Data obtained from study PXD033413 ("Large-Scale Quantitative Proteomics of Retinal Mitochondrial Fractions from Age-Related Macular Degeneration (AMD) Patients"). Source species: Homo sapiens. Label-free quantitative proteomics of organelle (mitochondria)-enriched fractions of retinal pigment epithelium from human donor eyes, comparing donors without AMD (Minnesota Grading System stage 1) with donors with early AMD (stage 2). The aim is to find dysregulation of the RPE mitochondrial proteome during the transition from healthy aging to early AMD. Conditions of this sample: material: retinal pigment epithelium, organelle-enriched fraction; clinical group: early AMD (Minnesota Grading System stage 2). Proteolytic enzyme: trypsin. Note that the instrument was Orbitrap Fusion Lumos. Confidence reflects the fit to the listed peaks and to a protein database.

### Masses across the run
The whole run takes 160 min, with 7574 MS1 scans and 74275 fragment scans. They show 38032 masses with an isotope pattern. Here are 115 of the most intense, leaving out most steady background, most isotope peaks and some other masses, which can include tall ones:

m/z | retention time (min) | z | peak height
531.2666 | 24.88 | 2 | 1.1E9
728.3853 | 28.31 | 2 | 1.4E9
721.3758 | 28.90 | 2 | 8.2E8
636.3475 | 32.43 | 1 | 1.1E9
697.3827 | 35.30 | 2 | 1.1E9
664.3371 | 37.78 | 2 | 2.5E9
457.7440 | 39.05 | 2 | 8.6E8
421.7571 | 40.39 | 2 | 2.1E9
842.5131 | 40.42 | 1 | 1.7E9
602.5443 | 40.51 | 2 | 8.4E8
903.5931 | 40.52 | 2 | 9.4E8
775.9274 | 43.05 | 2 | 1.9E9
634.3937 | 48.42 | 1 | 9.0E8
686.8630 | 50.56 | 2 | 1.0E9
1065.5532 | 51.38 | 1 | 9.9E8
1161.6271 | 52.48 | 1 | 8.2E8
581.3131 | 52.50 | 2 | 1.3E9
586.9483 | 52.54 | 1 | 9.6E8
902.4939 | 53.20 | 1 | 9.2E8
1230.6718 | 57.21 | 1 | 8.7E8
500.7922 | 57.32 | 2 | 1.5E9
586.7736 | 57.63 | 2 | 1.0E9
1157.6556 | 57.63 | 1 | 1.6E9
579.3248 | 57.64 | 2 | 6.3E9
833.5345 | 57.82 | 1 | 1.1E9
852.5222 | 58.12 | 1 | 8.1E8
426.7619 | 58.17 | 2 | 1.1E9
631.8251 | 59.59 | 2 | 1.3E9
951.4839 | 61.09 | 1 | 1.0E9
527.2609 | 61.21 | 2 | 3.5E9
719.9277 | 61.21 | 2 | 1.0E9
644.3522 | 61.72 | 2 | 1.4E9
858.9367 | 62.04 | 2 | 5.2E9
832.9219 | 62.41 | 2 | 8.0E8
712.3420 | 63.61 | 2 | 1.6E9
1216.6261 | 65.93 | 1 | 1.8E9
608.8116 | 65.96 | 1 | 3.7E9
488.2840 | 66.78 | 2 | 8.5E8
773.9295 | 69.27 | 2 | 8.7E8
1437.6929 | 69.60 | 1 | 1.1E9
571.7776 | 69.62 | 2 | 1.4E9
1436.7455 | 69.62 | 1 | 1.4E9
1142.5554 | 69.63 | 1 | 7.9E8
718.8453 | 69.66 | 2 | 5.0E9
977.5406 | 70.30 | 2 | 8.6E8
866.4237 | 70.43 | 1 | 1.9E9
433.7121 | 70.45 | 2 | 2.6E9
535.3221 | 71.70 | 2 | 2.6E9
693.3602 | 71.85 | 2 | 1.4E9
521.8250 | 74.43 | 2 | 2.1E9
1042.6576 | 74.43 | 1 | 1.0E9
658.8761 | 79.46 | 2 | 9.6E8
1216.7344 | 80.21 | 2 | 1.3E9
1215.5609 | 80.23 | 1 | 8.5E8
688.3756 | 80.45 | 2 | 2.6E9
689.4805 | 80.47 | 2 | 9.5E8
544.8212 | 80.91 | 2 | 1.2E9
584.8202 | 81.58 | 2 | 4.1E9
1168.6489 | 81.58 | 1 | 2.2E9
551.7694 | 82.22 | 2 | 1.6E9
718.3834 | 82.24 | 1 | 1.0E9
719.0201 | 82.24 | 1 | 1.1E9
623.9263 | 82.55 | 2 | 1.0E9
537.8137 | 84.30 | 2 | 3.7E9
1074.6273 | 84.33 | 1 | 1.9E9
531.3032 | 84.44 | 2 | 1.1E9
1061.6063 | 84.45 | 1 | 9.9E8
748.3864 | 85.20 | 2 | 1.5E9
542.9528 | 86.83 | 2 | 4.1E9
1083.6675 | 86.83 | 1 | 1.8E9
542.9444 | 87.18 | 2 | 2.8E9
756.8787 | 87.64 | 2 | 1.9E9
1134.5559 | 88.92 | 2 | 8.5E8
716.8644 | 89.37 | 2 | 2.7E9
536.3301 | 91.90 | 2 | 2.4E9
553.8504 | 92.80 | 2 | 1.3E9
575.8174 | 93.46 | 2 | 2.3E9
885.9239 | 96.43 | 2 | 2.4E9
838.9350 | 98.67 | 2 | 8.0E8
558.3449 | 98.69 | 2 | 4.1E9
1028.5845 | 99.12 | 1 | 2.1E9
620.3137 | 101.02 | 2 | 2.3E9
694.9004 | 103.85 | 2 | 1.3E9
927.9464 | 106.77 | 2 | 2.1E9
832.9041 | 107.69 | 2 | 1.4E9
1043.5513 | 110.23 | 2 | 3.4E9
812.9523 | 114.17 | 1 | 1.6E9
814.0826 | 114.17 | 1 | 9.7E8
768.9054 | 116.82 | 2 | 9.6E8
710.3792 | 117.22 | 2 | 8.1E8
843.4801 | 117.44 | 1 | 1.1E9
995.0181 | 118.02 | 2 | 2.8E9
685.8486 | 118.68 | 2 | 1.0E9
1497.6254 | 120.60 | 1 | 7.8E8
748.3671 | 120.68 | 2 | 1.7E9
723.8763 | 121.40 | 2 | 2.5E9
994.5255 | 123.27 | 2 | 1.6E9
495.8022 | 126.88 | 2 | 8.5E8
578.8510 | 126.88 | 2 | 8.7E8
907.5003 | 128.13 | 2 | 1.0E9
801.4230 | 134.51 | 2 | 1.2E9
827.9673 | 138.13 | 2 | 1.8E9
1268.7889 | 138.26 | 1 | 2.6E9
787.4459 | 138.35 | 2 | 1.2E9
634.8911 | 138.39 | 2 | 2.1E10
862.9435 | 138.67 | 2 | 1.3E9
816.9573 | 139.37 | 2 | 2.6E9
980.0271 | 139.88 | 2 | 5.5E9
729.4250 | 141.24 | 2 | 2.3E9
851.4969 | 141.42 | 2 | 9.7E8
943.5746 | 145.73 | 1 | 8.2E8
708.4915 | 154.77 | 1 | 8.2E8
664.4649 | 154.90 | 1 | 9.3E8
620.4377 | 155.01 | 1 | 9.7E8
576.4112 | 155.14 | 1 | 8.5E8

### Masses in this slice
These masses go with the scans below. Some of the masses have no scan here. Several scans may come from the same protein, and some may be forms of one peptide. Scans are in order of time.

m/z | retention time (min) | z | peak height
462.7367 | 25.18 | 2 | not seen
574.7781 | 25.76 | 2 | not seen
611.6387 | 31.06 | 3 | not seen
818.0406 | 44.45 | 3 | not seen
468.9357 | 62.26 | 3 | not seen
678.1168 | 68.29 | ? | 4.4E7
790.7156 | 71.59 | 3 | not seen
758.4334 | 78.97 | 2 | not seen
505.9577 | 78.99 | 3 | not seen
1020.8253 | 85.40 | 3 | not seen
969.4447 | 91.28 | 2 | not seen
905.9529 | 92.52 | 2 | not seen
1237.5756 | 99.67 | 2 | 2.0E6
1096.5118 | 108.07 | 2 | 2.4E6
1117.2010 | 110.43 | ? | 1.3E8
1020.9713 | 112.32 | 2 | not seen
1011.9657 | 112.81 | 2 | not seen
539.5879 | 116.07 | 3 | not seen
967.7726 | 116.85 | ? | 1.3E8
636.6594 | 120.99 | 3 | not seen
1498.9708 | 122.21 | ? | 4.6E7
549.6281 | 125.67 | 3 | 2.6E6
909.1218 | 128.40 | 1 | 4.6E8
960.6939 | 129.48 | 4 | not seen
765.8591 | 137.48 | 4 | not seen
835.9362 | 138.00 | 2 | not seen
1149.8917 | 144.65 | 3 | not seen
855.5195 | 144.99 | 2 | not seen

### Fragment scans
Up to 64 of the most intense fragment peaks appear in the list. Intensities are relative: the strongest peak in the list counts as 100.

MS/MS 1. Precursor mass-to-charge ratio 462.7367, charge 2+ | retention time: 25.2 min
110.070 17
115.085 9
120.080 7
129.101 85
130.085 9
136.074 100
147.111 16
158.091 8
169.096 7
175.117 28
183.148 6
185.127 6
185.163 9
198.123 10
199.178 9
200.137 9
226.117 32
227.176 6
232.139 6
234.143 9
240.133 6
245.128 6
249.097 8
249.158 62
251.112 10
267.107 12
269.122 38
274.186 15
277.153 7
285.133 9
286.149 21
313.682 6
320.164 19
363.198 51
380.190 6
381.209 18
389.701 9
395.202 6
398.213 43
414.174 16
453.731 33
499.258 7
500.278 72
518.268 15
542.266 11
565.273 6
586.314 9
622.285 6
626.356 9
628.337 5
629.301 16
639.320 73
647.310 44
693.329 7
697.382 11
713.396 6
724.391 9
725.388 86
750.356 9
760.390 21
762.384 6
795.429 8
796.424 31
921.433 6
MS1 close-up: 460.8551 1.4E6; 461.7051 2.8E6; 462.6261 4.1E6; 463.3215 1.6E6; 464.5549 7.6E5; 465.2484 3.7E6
Ion assignments:
ion	m/z
y(1)	175.12
y(2)	232.14
y(3)	395.20
y(4)	542.27
y(5)	639.32
y(5)^2+	320.16
y(6)^2+	398.21
b(2)	286.15
b(5)	693.33
b(6)	750.36
y(1)-NH3	158.09
y(6)-NH3^2+	389.70
b(2)-NH3	269.12
precursor-H2O^2+	453.73
immonium F	120.08
immonium Y	136.07
First choice: ERPFYGR, 99%
Likely co-fragmented peptide: YIEHFSK (2+), giving y(1) 147.11, y(2) 234.14, b(2) 277.15, y(3) 381.21, y(4) 518.27, y(5) 647.31, y(6) 760.39

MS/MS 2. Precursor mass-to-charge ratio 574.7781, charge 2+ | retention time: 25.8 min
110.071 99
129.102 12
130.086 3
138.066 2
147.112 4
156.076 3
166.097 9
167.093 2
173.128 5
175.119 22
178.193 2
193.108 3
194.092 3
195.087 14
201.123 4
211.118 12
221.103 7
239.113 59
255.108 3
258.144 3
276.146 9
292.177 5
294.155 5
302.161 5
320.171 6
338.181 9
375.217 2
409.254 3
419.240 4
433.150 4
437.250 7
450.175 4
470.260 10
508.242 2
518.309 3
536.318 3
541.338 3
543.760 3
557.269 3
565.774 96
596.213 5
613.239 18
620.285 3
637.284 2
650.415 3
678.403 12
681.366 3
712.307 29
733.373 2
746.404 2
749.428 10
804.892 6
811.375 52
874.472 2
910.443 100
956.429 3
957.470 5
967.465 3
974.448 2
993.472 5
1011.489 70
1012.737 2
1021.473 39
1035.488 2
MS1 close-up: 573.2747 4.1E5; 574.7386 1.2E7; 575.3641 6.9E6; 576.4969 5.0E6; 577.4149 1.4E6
Ion assignments:
ion	m/z
y(1)	175.12
y(3)	450.18
y(4)	613.24
y(5)	712.31
y(6)	811.38
y(7)	910.44
y(8)	1011.49
b(2)	239.11
b(3)	338.18
b(4)	437.25
b(5)	536.32
y(3)-NH3	433.15
y(4)-NH3	596.21
y(8)-H2O	993.47
b(2)-H2O	221.10
b(3)-H2O	320.17
b(4)-H2O	419.24
b(5)-H2O	518.31
b(6)-H2O	681.37
b(8)-H2O	956.43
a(2)	211.12
a(4)	409.25
precursor-H2O^2+	565.77
internal TV-CO	173.13
internal TV	201.12
immonium H	110.07
First choice: HTVVVYC(cam)DR, 99%

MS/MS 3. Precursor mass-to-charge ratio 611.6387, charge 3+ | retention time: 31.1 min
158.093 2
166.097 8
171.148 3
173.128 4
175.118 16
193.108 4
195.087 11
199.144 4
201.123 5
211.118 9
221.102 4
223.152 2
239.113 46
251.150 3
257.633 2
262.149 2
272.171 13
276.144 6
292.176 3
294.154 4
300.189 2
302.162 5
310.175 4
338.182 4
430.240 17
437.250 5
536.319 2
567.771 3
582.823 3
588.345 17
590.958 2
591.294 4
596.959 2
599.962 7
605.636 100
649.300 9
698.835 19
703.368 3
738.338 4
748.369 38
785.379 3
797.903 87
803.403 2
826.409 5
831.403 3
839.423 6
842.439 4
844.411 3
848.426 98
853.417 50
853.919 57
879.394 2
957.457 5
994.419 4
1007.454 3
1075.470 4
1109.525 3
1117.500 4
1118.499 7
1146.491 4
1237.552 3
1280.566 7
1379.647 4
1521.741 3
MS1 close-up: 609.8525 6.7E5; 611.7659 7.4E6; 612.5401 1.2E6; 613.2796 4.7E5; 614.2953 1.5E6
Against scan 2, this peptide measures about 684.35 Da heavier. Recurring here: that scan's b(2), b(3), b(4), b(5) and y(1).
Ion assignments:
ion	m/z
y(1)	175.12
y(5)	588.35
y(6)	703.37
y(7)^2+	430.24
y(9)^2+	567.77
y(10)^2+	649.30
y(11)^2+	698.84
y(12)^2+	748.37
y(13)^2+	797.90
y(14)^2+	848.43
b(2)	239.11
b(3)	338.18
b(4)	437.25
b(5)	536.32
y(1)-NH3	158.09
y(7)-NH3	842.44
y(9)-NH3	1117.50
y(10)-NH3	1280.57
y(11)-NH3	1379.65
y(14)-H2O^2+	839.42
b(2)-H2O	221.10
b(13)-H2O^2+	785.38
a(2)	211.12
precursor-H2O^3+	605.64
internal VV-CO	171.15
internal TV-CO	173.13
internal VV	199.14
internal TV	201.12
internal TVV	300.19
First choice: HTVVVYC(cam)DRDTQLAR, 99%

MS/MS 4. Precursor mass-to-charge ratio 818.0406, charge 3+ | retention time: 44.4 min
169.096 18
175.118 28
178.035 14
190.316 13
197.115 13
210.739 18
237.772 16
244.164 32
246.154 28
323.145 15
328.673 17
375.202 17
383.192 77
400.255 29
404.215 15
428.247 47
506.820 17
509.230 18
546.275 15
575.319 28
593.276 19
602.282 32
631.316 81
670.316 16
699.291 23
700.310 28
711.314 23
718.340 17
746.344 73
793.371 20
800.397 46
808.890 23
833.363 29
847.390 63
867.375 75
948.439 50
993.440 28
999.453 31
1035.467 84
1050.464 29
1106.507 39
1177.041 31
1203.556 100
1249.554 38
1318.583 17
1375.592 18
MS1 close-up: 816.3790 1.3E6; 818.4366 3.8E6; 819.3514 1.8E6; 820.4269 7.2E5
Ion assignments:
ion	m/z
y(1)	175.12
y(2)	246.15
y(3)	375.20
y(6)	631.32
y(7)	746.34
y(8)	847.39
y(9)	948.44
y(10)	1035.47
y(11)	1106.51
y(12)	1203.56
y(12)^2+	602.28
y(13)	1318.58
y(14)	1375.59
y(16)^2+	793.37
b(7)	699.29
b(9)	867.38
b(13)	1249.55
y(10)-H2O^2+	509.23
y(12)-H2O^2+	593.28
internal PA	169.10
internal PLGD	383.19
First choice: AQGPGQC(cam)PAPLGDPASTTDGAQEAR, 99%

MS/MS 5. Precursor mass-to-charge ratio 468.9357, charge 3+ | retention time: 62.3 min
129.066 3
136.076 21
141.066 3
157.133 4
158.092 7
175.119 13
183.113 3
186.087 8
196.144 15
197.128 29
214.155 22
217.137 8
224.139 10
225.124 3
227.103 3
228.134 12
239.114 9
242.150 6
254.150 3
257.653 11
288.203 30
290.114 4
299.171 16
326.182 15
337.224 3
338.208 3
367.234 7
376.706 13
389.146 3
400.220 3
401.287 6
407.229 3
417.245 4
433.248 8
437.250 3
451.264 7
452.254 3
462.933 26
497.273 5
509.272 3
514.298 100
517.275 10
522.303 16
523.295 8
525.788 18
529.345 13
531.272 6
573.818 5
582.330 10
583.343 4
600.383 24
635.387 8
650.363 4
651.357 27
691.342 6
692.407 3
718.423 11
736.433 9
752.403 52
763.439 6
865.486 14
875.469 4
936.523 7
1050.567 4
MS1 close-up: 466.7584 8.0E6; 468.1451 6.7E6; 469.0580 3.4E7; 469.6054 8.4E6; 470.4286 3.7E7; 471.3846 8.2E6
Ion assignments:
ion	m/z
y(1)	175.12
y(2)	288.20
y(3)	417.25
y(4)	514.30
y(4)^2+	257.65
y(5)	651.36
y(5)^2+	326.18
y(6)	752.40
y(6)^2+	376.71
y(7)	865.49
y(7)^2+	433.25
y(8)	936.52
y(9)	1050.57
y(9)^2+	525.79
y(10)^2+	582.33
b(2)	242.15
y(1)-NH3	158.09
y(3)-NH3	400.22
y(4)-NH3	497.27
y(9)-NH3^2+	517.28
y(10)-NH3^2+	573.82
b(2)-H2O	224.14
b(2)-NH3	225.12
b(3)-H2O	337.22
b(3)-NH3	338.21
b(4)-H2O	451.26
b(4)-NH3	452.25
b(5)-H2O	522.30
b(6)-H2O	635.39
b(7)-H2O	736.43
b(8)-H2O^2+	437.25
a(2)	214.16
precursor-H2O^3+	462.93
internal NA	186.09
internal PE	227.10
internal LN	228.13
internal TH	239.11
internal LNA	299.17
First choice: QLLNAITHPEIR, 99%

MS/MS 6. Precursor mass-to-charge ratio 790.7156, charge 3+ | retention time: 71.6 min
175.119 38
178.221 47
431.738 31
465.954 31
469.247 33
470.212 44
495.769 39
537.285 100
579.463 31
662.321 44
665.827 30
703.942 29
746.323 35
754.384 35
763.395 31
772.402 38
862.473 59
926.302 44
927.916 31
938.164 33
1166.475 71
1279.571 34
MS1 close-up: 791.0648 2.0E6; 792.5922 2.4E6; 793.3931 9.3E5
Ion assignments:
ion	m/z
y(3)	470.21
y(5)	746.32
y(8)	1166.48
y(9)	1279.57
b(6)	763.40
b(7)	862.47
b(7)^2+	431.74
b(8)^2+	495.77
b(9)-H2O^2+	537.29
First choice: LQRPHMVQTLEQYEFC(cam)YK, 90%

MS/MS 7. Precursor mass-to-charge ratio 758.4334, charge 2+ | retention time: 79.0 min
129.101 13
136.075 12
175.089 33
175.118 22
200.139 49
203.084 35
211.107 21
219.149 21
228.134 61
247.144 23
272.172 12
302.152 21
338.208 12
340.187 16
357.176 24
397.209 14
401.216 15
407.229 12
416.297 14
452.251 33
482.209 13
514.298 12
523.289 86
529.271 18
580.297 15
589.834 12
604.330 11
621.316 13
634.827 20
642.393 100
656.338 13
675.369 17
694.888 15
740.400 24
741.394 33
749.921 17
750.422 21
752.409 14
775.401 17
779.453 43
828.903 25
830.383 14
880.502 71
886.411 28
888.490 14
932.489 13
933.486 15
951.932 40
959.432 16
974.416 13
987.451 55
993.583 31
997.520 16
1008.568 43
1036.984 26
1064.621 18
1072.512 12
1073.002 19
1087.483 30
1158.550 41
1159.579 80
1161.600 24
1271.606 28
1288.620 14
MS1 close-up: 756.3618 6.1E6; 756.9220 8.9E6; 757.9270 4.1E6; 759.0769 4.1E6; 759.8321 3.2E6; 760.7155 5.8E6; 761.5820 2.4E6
Ion assignments:
ion	m/z
y(3)	416.30
y(5)	642.39
y(6)	779.45
y(7)	880.50
y(8)	993.58
y(9)	1064.62
y(10)^2+	589.83
b(3)	338.21
b(4)	452.25
b(5)	523.29
y(1)-H2O	129.10
precursor-NH3^2+	749.92
internal PEI	340.19
precursor-NH3^2+ 13C	750.42
First choice: (pyro)-QLLNAITHPEIRK, 99%

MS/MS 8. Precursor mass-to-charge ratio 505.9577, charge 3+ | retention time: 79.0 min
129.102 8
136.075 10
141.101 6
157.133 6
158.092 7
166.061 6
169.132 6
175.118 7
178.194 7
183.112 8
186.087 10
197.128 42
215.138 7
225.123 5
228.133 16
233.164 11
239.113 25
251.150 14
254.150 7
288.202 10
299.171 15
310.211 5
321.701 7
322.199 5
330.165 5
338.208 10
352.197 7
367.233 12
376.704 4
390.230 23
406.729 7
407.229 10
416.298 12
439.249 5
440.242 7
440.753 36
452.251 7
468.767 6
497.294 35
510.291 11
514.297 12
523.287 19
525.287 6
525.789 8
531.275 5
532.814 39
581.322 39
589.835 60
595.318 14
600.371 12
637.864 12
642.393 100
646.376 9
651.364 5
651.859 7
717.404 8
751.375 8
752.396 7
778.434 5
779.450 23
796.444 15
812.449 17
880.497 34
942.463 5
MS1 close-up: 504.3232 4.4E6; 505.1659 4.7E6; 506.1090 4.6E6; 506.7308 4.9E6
Same neutral mass as scan 7, in a different charge state and at about the same time. Shared peaks include scan 7's b(3), b(4), b(5), y(3), y(5), y(6), y(7) and y(10)^2+.
Ion assignments:
ion	m/z
y(3)	416.30
y(5)	642.39
y(5)^2+	321.70
y(6)	779.45
y(6)^2+	390.23
y(7)	880.50
y(7)^2+	440.75
y(8)^2+	497.29
y(9)^2+	532.81
y(10)^2+	589.84
y(11)^2+	646.38
b(2)	225.12
b(3)	338.21
b(4)	452.25
b(5)	523.29
y(1)-H2O	129.10
y(10)-NH3^2+	581.32
y(11)-NH3^2+	637.86
a(2)	197.13
a(3)	310.21
internal NA-CO	158.09
internal NA	186.09
internal IT	215.14
internal LN	228.13
internal TH	239.11
internal LNA	299.17
internal ITH	352.20
First choice: (pyro)-QLLNAITHPEIRK, 99%

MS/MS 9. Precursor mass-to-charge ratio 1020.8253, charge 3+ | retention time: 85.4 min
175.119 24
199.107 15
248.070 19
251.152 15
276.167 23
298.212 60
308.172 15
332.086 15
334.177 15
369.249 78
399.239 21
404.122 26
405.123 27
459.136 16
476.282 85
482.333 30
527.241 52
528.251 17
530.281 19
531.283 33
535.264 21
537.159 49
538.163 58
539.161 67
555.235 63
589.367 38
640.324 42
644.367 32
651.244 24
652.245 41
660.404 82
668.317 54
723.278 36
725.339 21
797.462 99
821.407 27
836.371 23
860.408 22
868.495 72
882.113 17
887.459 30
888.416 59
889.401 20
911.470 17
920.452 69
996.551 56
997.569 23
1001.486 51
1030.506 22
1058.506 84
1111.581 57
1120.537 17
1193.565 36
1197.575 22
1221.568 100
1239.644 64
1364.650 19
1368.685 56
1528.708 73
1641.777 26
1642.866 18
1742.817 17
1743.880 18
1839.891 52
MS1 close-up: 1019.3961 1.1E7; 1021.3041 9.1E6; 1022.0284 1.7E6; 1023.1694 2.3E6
Ion assignments:
ion	m/z
y(1)	175.12
y(2)	276.17
y(4)	476.28
y(5)	589.37
y(6)	660.40
y(7)	797.46
y(7)^2+	399.24
y(8)	868.50
y(9)	996.55
y(10)	1111.58
y(11)	1239.64
y(12)	1368.69
y(13)	1528.71
y(14)	1641.78
y(14)^2+	821.41
y(16)	1839.89
y(16)^2+	920.45
y(18)^2+	1030.51
b(2)	248.07
b(5)	555.24
b(6)	668.32
b(7)	725.34
b(9)	1001.49
b(10)	1058.51
b(11)	1221.57
a(5)	527.24
a(6)	640.32
internal PT	199.11
internal HL	251.15
internal LGH	308.17
internal LGY	334.18
First choice: SC(cam)LGHLGYLGYPTLC(cam)EQDQAHAITVTR, 99%

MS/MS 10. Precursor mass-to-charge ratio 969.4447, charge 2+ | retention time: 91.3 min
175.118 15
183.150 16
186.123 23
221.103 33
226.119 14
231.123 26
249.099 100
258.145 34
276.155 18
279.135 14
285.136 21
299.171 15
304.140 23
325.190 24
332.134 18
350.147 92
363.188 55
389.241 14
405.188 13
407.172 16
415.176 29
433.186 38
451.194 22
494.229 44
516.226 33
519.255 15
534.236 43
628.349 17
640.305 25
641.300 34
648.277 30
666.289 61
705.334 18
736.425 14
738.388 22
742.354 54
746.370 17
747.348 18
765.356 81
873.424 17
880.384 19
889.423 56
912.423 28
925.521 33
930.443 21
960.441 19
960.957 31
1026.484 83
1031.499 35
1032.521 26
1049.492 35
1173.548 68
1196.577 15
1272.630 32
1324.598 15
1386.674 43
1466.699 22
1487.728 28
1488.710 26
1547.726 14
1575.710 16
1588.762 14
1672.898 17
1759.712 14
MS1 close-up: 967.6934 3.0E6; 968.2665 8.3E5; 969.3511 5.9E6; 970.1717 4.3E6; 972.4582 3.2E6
Ion assignments:
ion	m/z
y(2)	276.16
y(3)	363.19
y(4)	494.23
y(5)	641.30
y(6)	742.35
y(7)	889.42
y(8)	1026.48
y(9)	1173.55
y(10)	1272.63
y(11)	1386.67
y(12)	1487.73
y(13)	1588.76
b(2)	249.10
b(3)	350.15
b(4)	451.19
b(6)	666.29
b(7)	765.36
b(8)	912.42
b(9)	1049.49
b(10)	1196.58
b(13)	1575.71
y(2)-H2O	258.15
b(3)-H2O	332.13
b(4)-H2O	433.19
b(5)-H2O	534.24
b(6)-H2O	648.28
b(7)-H2O	747.35
b(11)-H2O^2+	640.31
a(2)	221.10
a(13)	1547.73
precursor-H2O^2+	960.44
precursor-NH3^2+	960.96
internal FH	285.14
First choice: (pyro)-QHTTTNVFHFTFMSEK, 99%

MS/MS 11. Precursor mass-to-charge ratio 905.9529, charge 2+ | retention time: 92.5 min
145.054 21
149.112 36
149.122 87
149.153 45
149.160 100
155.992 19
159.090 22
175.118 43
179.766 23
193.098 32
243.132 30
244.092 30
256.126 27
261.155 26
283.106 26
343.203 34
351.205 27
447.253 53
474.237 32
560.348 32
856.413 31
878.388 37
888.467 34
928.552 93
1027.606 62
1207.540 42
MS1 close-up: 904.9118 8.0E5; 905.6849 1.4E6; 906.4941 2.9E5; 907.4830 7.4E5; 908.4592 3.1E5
Ion assignments: none
First choice: unknown

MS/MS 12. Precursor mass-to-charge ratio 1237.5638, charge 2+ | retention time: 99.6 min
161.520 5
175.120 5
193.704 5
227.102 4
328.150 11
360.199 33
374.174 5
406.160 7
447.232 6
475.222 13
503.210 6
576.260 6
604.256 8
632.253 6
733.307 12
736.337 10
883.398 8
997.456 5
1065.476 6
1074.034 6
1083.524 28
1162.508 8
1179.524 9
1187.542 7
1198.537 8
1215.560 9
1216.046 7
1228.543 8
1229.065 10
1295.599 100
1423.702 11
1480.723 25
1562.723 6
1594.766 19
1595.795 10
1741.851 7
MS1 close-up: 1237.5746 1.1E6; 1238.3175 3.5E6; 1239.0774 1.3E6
Ion assignments:
ion	m/z
y(1)	175.12
y(3)	360.20
y(6)	736.34
y(7)	883.40
y(9)	1083.52
y(10)	1198.54
y(11)	1295.60
y(12)	1423.70
y(13)	1480.72
y(14)	1594.77
y(15)	1741.85
b(3)	328.15
b(4)	475.22
b(5)	604.26
b(6)	733.31
b(10)	1179.52
y(18)-NH3^2+	1065.48
b(10)-NH3	1162.51
precursor-H2O^2+	1228.54
precursor-NH3^2+	1229.07
internal PE	227.10
internal PEF	374.17
internal EFE	406.16
internal FNGK	447.23
internal PEFE	503.21
internal PEFEE	632.25
First choice: TPEFEEFNGKPDSLFFNDGQR, 99%

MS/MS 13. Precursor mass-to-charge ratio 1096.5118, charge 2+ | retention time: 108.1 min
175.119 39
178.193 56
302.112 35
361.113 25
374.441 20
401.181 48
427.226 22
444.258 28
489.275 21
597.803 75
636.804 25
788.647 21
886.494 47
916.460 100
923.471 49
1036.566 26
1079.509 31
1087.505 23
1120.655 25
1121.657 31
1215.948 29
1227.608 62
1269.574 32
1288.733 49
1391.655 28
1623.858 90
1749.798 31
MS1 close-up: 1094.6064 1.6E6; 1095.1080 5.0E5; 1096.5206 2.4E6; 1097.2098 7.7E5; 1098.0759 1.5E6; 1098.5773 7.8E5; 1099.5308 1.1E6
Ion assignments:
ion	m/z
y(1)	175.12
y(4)	444.26
y(8)	923.47
y(10)^2+	597.80
y(15)^2+	916.46
b(3)	361.11
y(4)-NH3	427.23
precursor-H2O^2+	1087.51
First choice: MNDFYIVDRDAFFNPATR, 90%

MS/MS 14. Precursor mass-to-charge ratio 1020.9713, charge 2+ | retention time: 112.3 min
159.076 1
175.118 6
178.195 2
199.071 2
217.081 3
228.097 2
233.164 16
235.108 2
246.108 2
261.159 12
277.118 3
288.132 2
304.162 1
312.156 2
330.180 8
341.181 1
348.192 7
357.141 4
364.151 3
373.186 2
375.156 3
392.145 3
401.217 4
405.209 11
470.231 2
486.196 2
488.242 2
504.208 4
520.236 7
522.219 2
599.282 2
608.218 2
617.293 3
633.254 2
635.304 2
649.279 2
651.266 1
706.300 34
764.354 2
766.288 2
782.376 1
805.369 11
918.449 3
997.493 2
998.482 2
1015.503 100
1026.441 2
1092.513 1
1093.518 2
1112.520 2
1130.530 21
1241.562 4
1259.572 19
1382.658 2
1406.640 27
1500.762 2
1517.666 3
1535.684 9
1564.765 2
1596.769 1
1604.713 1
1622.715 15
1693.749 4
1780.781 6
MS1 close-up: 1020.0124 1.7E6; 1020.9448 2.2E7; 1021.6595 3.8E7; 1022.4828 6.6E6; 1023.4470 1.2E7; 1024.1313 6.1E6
Ion assignments:
ion	m/z
y(1)	175.12
y(2)	304.16
y(3)	405.21
y(4)	520.24
y(5)	649.28
y(6)	706.30
y(7)	805.37
y(8)	918.45
y(9)	1015.50
y(10)	1130.53
y(11)	1259.57
y(12)	1406.64
y(13)	1535.68
y(14)	1622.72
y(15)	1693.75
y(16)	1780.78
b(2)	261.16
b(3)	348.19
b(6)	635.30
b(7)	782.38
b(9)	1026.44
y(9)-H2O	997.49
y(9)-NH3	998.48
y(10)-H2O	1112.52
y(11)-H2O	1241.56
y(13)-H2O	1517.67
y(14)-H2O	1604.71
b(3)-H2O	330.18
b(4)-H2O	401.22
b(6)-H2O	617.29
b(7)-H2O	764.35
a(2)	233.16
internal SA	159.08
internal SE-H2O	199.07
internal SE	217.08
internal SAS-H2O	228.10
internal FS	235.11
internal SAS	246.11
internal EF	277.12
internal SEF	364.15
internal FED	392.15
First choice: LFSASEFEDPLVGEDTER, 99%

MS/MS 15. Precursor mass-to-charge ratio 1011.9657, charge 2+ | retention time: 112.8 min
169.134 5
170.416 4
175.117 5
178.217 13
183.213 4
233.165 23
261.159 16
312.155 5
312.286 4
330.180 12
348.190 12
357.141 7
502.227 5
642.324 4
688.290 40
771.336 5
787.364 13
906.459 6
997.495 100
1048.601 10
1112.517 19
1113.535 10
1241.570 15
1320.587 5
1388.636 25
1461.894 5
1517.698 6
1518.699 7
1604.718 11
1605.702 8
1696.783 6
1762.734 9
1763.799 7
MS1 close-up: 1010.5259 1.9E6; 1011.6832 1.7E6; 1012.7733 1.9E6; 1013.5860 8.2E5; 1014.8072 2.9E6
Compared with scan 14, the neutral mass is about 18.01 Da lighter. Shared peaks include that scan's b(2), b(3) and y(1). Shifted by that mass: scan 14's y(4) to 502.23, y(6) to 688.29, y(7) to 787.36, y(9) to 997.50, y(10) to 1112.52.
Ion assignments:
ion	m/z
y(1)	175.12
y(4)	502.23
y(6)	688.29
y(7)	787.36
y(9)	997.50
y(10)	1112.52
y(11)	1241.57
y(12)	1388.64
y(13)	1517.70
y(14)	1604.72
b(2)	261.16
b(3)	348.19
b(3)-H2O	330.18
a(2)	233.17
y(13) 13C	1518.70
First choice: LFSASEFEDPLVGED(-h2o)TER, 55%; LFSASEFEDPLVGEDT(-h2o)ER, 20%; LFSASEFEDPLVGEDTE(-h2o)R, 10%
The doubt is over which residue is modified.

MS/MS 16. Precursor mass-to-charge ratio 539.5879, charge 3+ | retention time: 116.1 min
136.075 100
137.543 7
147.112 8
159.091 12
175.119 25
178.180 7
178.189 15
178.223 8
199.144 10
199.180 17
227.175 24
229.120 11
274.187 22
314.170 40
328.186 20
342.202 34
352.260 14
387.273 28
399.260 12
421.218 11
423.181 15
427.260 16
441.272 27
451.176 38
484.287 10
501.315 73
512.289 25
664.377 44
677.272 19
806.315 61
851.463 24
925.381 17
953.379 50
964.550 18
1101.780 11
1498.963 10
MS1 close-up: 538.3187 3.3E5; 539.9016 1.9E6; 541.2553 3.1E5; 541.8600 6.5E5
Ion assignments:
ion	m/z
y(1)	175.12
y(2)	274.19
y(3)	387.27
y(4)	501.32
y(5)	664.38
b(4)	451.18
b(6)	677.27
b(7)	806.32
b(8)	953.38
y(4)-NH3	484.29
a(4)	423.18
a(8)	925.38
immonium Y	136.08
First choice: C(pyrocam)LGHPEEFYNLVR, 70%

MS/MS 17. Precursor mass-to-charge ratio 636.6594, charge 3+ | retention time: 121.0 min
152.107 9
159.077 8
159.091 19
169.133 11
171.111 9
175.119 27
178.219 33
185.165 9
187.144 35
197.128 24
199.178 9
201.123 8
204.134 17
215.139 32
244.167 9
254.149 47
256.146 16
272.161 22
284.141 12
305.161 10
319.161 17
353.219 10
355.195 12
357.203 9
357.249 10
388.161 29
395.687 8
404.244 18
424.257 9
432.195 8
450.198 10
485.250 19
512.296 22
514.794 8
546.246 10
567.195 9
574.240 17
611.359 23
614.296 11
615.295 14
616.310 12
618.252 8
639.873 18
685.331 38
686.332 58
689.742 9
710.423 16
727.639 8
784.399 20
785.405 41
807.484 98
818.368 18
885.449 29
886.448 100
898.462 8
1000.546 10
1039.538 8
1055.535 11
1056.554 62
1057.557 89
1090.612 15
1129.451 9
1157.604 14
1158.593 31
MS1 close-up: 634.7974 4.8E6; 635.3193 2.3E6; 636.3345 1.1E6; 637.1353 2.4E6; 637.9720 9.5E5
Ion assignments:
ion	m/z
y(1)	175.12
y(4)	512.30
y(5)	611.36
y(6)	710.42
y(7)	807.48
y(7)^2+	404.24
y(9)	1090.61
b(3)	388.16
b(4)	574.24
b(6)	818.37
a(4)	546.25
immonium W	159.09
First choice: SYHWPFPWPVVHLSR, 99%

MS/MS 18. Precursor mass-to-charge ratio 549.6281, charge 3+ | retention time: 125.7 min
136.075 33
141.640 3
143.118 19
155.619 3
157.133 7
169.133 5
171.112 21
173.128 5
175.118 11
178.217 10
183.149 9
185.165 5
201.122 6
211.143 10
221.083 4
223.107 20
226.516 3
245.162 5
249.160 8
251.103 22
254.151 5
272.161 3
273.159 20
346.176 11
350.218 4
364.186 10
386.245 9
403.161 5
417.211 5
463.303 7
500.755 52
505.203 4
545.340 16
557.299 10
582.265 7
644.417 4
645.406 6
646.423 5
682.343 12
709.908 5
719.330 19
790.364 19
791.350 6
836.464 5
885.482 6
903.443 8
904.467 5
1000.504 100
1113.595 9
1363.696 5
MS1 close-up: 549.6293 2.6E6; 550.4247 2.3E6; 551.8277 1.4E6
Ion assignments:
ion	m/z
y(1)	175.12
y(4)	582.27
y(5)	719.33
y(6)	790.36
y(7)	903.44
y(8)	1000.50
y(8)^2+	500.76
y(9)	1113.60
y(9)^2+	557.30
y(11)	1363.70
y(11)^2+	682.34
b(2)	171.11
a(2)	143.12
internal IS-CO	173.13
internal LP-CO	183.15
internal IS	201.12
internal LP	211.14
internal SY-CO	223.11
internal SY	251.10
internal AIS-H2O	254.15
internal AIS	272.16
internal ISY-H2O	346.18
internal ISY	364.19
immonium Y	136.08
First choice: VAISYLPLAHMFER, 99%

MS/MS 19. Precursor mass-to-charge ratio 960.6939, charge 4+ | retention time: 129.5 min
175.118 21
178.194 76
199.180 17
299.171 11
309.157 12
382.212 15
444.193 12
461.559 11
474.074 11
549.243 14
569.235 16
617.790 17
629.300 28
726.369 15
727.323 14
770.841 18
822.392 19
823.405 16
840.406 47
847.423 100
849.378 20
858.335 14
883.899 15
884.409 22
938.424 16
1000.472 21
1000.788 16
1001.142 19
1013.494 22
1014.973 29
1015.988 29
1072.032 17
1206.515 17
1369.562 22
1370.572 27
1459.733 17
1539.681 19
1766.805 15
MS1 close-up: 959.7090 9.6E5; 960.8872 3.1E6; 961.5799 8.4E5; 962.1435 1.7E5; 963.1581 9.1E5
Ion assignments:
ion	m/z
y(1)	175.12
y(4)	549.24
y(6)	849.38
y(9)	1206.52
y(10)	1369.56
y(12)	1539.68
y(14)	1766.81
y(14)^2+	883.90
y(16)^2+	1014.97
y(25)^3+	1000.47
b(6)	726.37
b(7)	840.41
b(7)-H2O	822.39
internal QGI	299.17
internal NPP	309.16
internal PPNME	569.24
y(14)^2+ 13C	884.41
y(10) 13C	1370.57
First choice: NPHTYLNPPNMETGMIYVVQGIYGYHHYMQDR isolated at M+1, 90%

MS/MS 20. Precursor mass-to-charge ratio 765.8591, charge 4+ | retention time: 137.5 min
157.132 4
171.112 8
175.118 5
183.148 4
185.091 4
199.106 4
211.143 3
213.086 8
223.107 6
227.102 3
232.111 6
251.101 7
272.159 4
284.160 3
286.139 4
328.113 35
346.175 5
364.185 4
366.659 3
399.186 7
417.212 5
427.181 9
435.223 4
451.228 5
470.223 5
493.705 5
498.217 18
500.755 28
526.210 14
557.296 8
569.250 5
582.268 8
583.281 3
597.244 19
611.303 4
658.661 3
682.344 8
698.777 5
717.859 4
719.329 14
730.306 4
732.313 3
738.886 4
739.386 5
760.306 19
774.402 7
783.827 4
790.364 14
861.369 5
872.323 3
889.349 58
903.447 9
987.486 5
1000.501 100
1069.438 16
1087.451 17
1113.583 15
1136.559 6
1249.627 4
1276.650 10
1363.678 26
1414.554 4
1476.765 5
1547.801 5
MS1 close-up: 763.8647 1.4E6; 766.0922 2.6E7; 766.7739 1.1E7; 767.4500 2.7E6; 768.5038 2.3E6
Compared with scan 18, the neutral mass is about 1413.54 Da heavier. The peaks in common include scan 18's y(6), y(7), y(8), y(8)^2+, y(9), y(9)^2+, y(11) and y(11)^2+.
Ion assignments:
ion	m/z
y(1)	175.12
y(3)	451.23
y(4)	582.27
y(5)	719.33
y(6)	790.36
y(7)	903.45
y(8)	1000.50
y(8)^2+	500.76
y(9)	1113.58
y(9)^2+	557.30
y(10)	1276.65
y(11)	1363.68
y(11)^2+	682.34
y(12)	1476.77
y(12)^2+	738.89
y(13)	1547.80
y(13)^2+	774.40
y(17)^2+	987.49
y(17)^3+	658.66
b(4)	526.21
b(5)	597.24
b(6)	760.31
b(7)	889.35
b(8)^2+	493.71
b(9)	1087.45
b(12)	1414.55
b(9)-H2O	1069.44
b(12)-H2O^2+	698.78
b(14)-H2O^2+	783.83
a(2)	232.11
a(5)	569.25
a(6)	732.31
internal VA	171.11
internal LP-CO	183.15
internal PD-CO	185.09
internal PT	199.11
internal LP	211.14
internal PD	213.09
internal SY-CO	223.11
internal EP	227.10
internal SY	251.10
internal AIS	272.16
internal DVA	286.14
internal PDD	328.11
internal ISY-H2O	346.18
internal ISY	364.19
internal PDDV	427.18
internal AISY	435.22
internal PDDVA	498.22
internal PDDVAI	611.30
y(12)^2+ 13C	739.39
First choice: C(cam)VEHAYEPTPDDVAISYLPLAHMFER, 99%

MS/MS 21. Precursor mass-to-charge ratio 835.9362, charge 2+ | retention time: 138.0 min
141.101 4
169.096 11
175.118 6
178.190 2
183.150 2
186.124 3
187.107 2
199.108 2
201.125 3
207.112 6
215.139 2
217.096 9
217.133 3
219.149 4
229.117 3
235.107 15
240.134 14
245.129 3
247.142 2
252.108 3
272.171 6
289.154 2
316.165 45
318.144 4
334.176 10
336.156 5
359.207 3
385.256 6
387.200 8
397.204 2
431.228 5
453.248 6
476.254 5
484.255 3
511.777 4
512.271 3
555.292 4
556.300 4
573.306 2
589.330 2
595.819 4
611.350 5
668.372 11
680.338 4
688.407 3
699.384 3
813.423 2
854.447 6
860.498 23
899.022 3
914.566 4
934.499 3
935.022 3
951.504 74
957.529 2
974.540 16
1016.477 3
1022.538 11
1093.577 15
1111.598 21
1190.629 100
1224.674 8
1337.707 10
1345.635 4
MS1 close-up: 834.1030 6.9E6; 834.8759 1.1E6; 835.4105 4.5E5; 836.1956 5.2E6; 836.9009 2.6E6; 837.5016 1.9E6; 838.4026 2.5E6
Ion assignments:
ion	m/z
y(1)	175.12
y(2)	272.17
y(3)	385.26
y(5)	611.35
y(6)	668.37
y(7)	854.45
y(8)	951.50
y(8)^2+	476.25
y(9)	1022.54
y(9)^2+	511.78
y(10)	1093.58
y(11)	1190.63
y(11)^2+	595.82
y(12)	1337.71
b(2)	235.11
b(3)	334.18
b(2)-H2O	217.10
b(3)-H2O	316.17
a(2)	207.11
internal PA-CO	141.10
internal PA	169.10
internal SV	187.11
internal FP-CO	217.13
internal VF-CO	219.15
internal PAA	240.13
internal FP	245.13
internal VF	247.14
internal FPAA	387.20
internal SVFP	431.23
internal PWGPEL	680.34
First choice: FSVFPAAPWGPELPR, 99%

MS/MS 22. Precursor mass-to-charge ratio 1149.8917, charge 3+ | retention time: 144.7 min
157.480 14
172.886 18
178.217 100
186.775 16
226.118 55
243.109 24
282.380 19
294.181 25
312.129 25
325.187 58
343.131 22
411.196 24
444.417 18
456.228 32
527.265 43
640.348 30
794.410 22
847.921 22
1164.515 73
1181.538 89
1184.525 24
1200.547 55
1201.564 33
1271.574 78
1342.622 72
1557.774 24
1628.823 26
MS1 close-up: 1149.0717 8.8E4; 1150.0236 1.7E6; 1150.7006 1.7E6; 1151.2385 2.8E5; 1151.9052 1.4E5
Ion assignments:
ion	m/z
y(2)	294.18
y(5)^2+	325.19
y(9)	1200.55
y(10)	1271.57
y(11)	1342.62
b(2)	243.11
b(10)	1181.54
b(3)-H2O	312.13
b(4)-H2O	411.20
b(10)-NH3	1164.52
internal PQ	226.12
internal PQVM	456.23
internal PQVMA	527.27
internal PQVMAI	640.35
First choice: NQSVFNFC(cam)AIPQVMAIATLAAC(cam)YNNQQVFK, 60%

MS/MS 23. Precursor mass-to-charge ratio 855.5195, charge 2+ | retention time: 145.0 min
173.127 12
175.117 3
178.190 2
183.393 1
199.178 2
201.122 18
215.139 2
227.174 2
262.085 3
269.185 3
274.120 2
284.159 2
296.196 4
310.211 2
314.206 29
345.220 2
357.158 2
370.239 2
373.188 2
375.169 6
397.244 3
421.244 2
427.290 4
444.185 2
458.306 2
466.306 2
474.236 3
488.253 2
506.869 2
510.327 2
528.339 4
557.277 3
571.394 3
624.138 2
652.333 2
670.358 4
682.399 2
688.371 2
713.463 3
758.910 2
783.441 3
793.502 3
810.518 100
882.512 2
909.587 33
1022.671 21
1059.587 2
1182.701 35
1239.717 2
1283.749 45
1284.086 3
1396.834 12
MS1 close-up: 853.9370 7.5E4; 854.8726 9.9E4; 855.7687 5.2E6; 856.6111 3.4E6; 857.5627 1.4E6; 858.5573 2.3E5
Ion assignments:
ion	m/z
y(1)	175.12
y(3)	345.22
y(4)	458.31
y(5)	571.39
y(7)	713.46
y(8)	810.52
y(9)	909.59
y(10)	1022.67
y(11)	1182.70
y(12)	1283.75
y(13)	1396.83
b(2)	201.12
b(3)	314.21
b(4)	427.29
b(5)	528.34
b(6)	688.37
y(8)-NH3	793.50
y(8)-NH3^2+	397.24
b(3)-H2O	296.20
b(5)-H2O	510.33
b(6)-H2O	670.36
b(7)-H2O	783.44
b(8)-H2O	882.51
a(2)	173.13
internal LL-CO	199.18
internal LT	215.14
internal LL	227.17
internal TC(cam)	262.09
internal C(cam)L	274.12
internal LVP	310.21
internal LTC(cam)-H2O	357.16
internal C(cam)LV	373.19
internal LTC(cam)	375.17
internal TC(cam)LV	474.24
internal LLTC(cam)	488.25
First choice: SLLLTC(cam)LVPAALLGLR, 99%

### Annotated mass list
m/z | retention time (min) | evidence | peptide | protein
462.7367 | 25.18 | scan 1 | ERPFYGR | NME3
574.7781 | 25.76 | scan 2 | HTVVVYC(cam)DR | DCAKD
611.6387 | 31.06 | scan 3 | HTVVVYC(cam)DRDTQLAR | DCAKD
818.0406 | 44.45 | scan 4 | AQGPGQC(cam)PAPLGDPASTTDGAQEAR | IFITM10
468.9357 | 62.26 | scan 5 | QLLNAITHPEIR | DCAKD
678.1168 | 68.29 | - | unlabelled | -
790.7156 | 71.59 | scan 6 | LQRPHMVQTLEQYEFC(cam)YK | PTPRA (or a close relative)
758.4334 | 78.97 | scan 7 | (pyro)-QLLNAITHPEIRK | DCAKD
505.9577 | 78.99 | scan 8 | (pyro)-QLLNAITHPEIRK | DCAKD
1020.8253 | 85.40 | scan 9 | SC(cam)LGHLGYLGYPTLC(cam)EQDQAHAITVTR | RHOT2
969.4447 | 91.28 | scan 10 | (pyro)-QHTTTNVFHFTFMSEK | ACOT9
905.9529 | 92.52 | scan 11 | unlabelled | -
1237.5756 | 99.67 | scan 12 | TPEFEEFNGKPDSLFFNDGQR | ANO6
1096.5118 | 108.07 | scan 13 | MNDFYIVDRDAFFNPATR | ANO6
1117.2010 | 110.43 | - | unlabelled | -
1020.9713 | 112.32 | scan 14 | LFSASEFEDPLVGEDTER | FDFT1
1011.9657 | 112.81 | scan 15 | LFSASEFEDPLVGED(-h2o)TER (site uncertain) | FDFT1
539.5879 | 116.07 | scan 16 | C(pyrocam)LGHPEEFYNLVR (uncertain) | FDFT1, if the peptide is right
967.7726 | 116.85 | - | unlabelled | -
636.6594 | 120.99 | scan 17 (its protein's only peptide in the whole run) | SYHWPFPWPVVHLSR | SGMS1 (rests on one peptide)
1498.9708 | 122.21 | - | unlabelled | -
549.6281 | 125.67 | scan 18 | VAISYLPLAHMFER | ACSL5
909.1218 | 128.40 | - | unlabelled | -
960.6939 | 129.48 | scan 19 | NPHTYLNPPNMETGMIYVVQGIYGYHHYMQDR isolated at M+1 | UFSP2
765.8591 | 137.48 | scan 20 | C(cam)VEHAYEPTPDDVAISYLPLAHMFER | ACSL5
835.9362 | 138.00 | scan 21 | FSVFPAAPWGPELPR | RHOT2
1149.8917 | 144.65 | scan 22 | NQSVFNFC(cam)AIPQVMAIATLAAC(cam)YNNQQVFK (uncertain) | FDFT1, if the peptide is right
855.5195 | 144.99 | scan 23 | SLLLTC(cam)LVPAALLGLR | NAT8L

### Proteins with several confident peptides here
- Scans 2, 3, 5, 7 and 8: 4 peptides of Dephospho-CoA kinase domain-containing protein (DCAKD, Q8WVC6). These scans cover residues 81-93 and 129-143 of its 231 residues.
- Scans 9 and 21: 2 peptides of Mitochondrial Rho GTPase 2 (RHOT2, Q8IXI1). These scans cover residues 333-347 and 375-401 of its 618 residues.
- Scans 12 and 13: 2 peptides of Anoctamin-6 (ANO6, Q4KMQ2). These scans cover residues 47-67 and 191-208 of its 910 residues.
- Scans 18 and 20: 2 peptides of Long-chain-fatty-acid--CoA ligase 5 (ACSL5, Q9ULC5). These scans cover residues 288-313 of its 683 residues.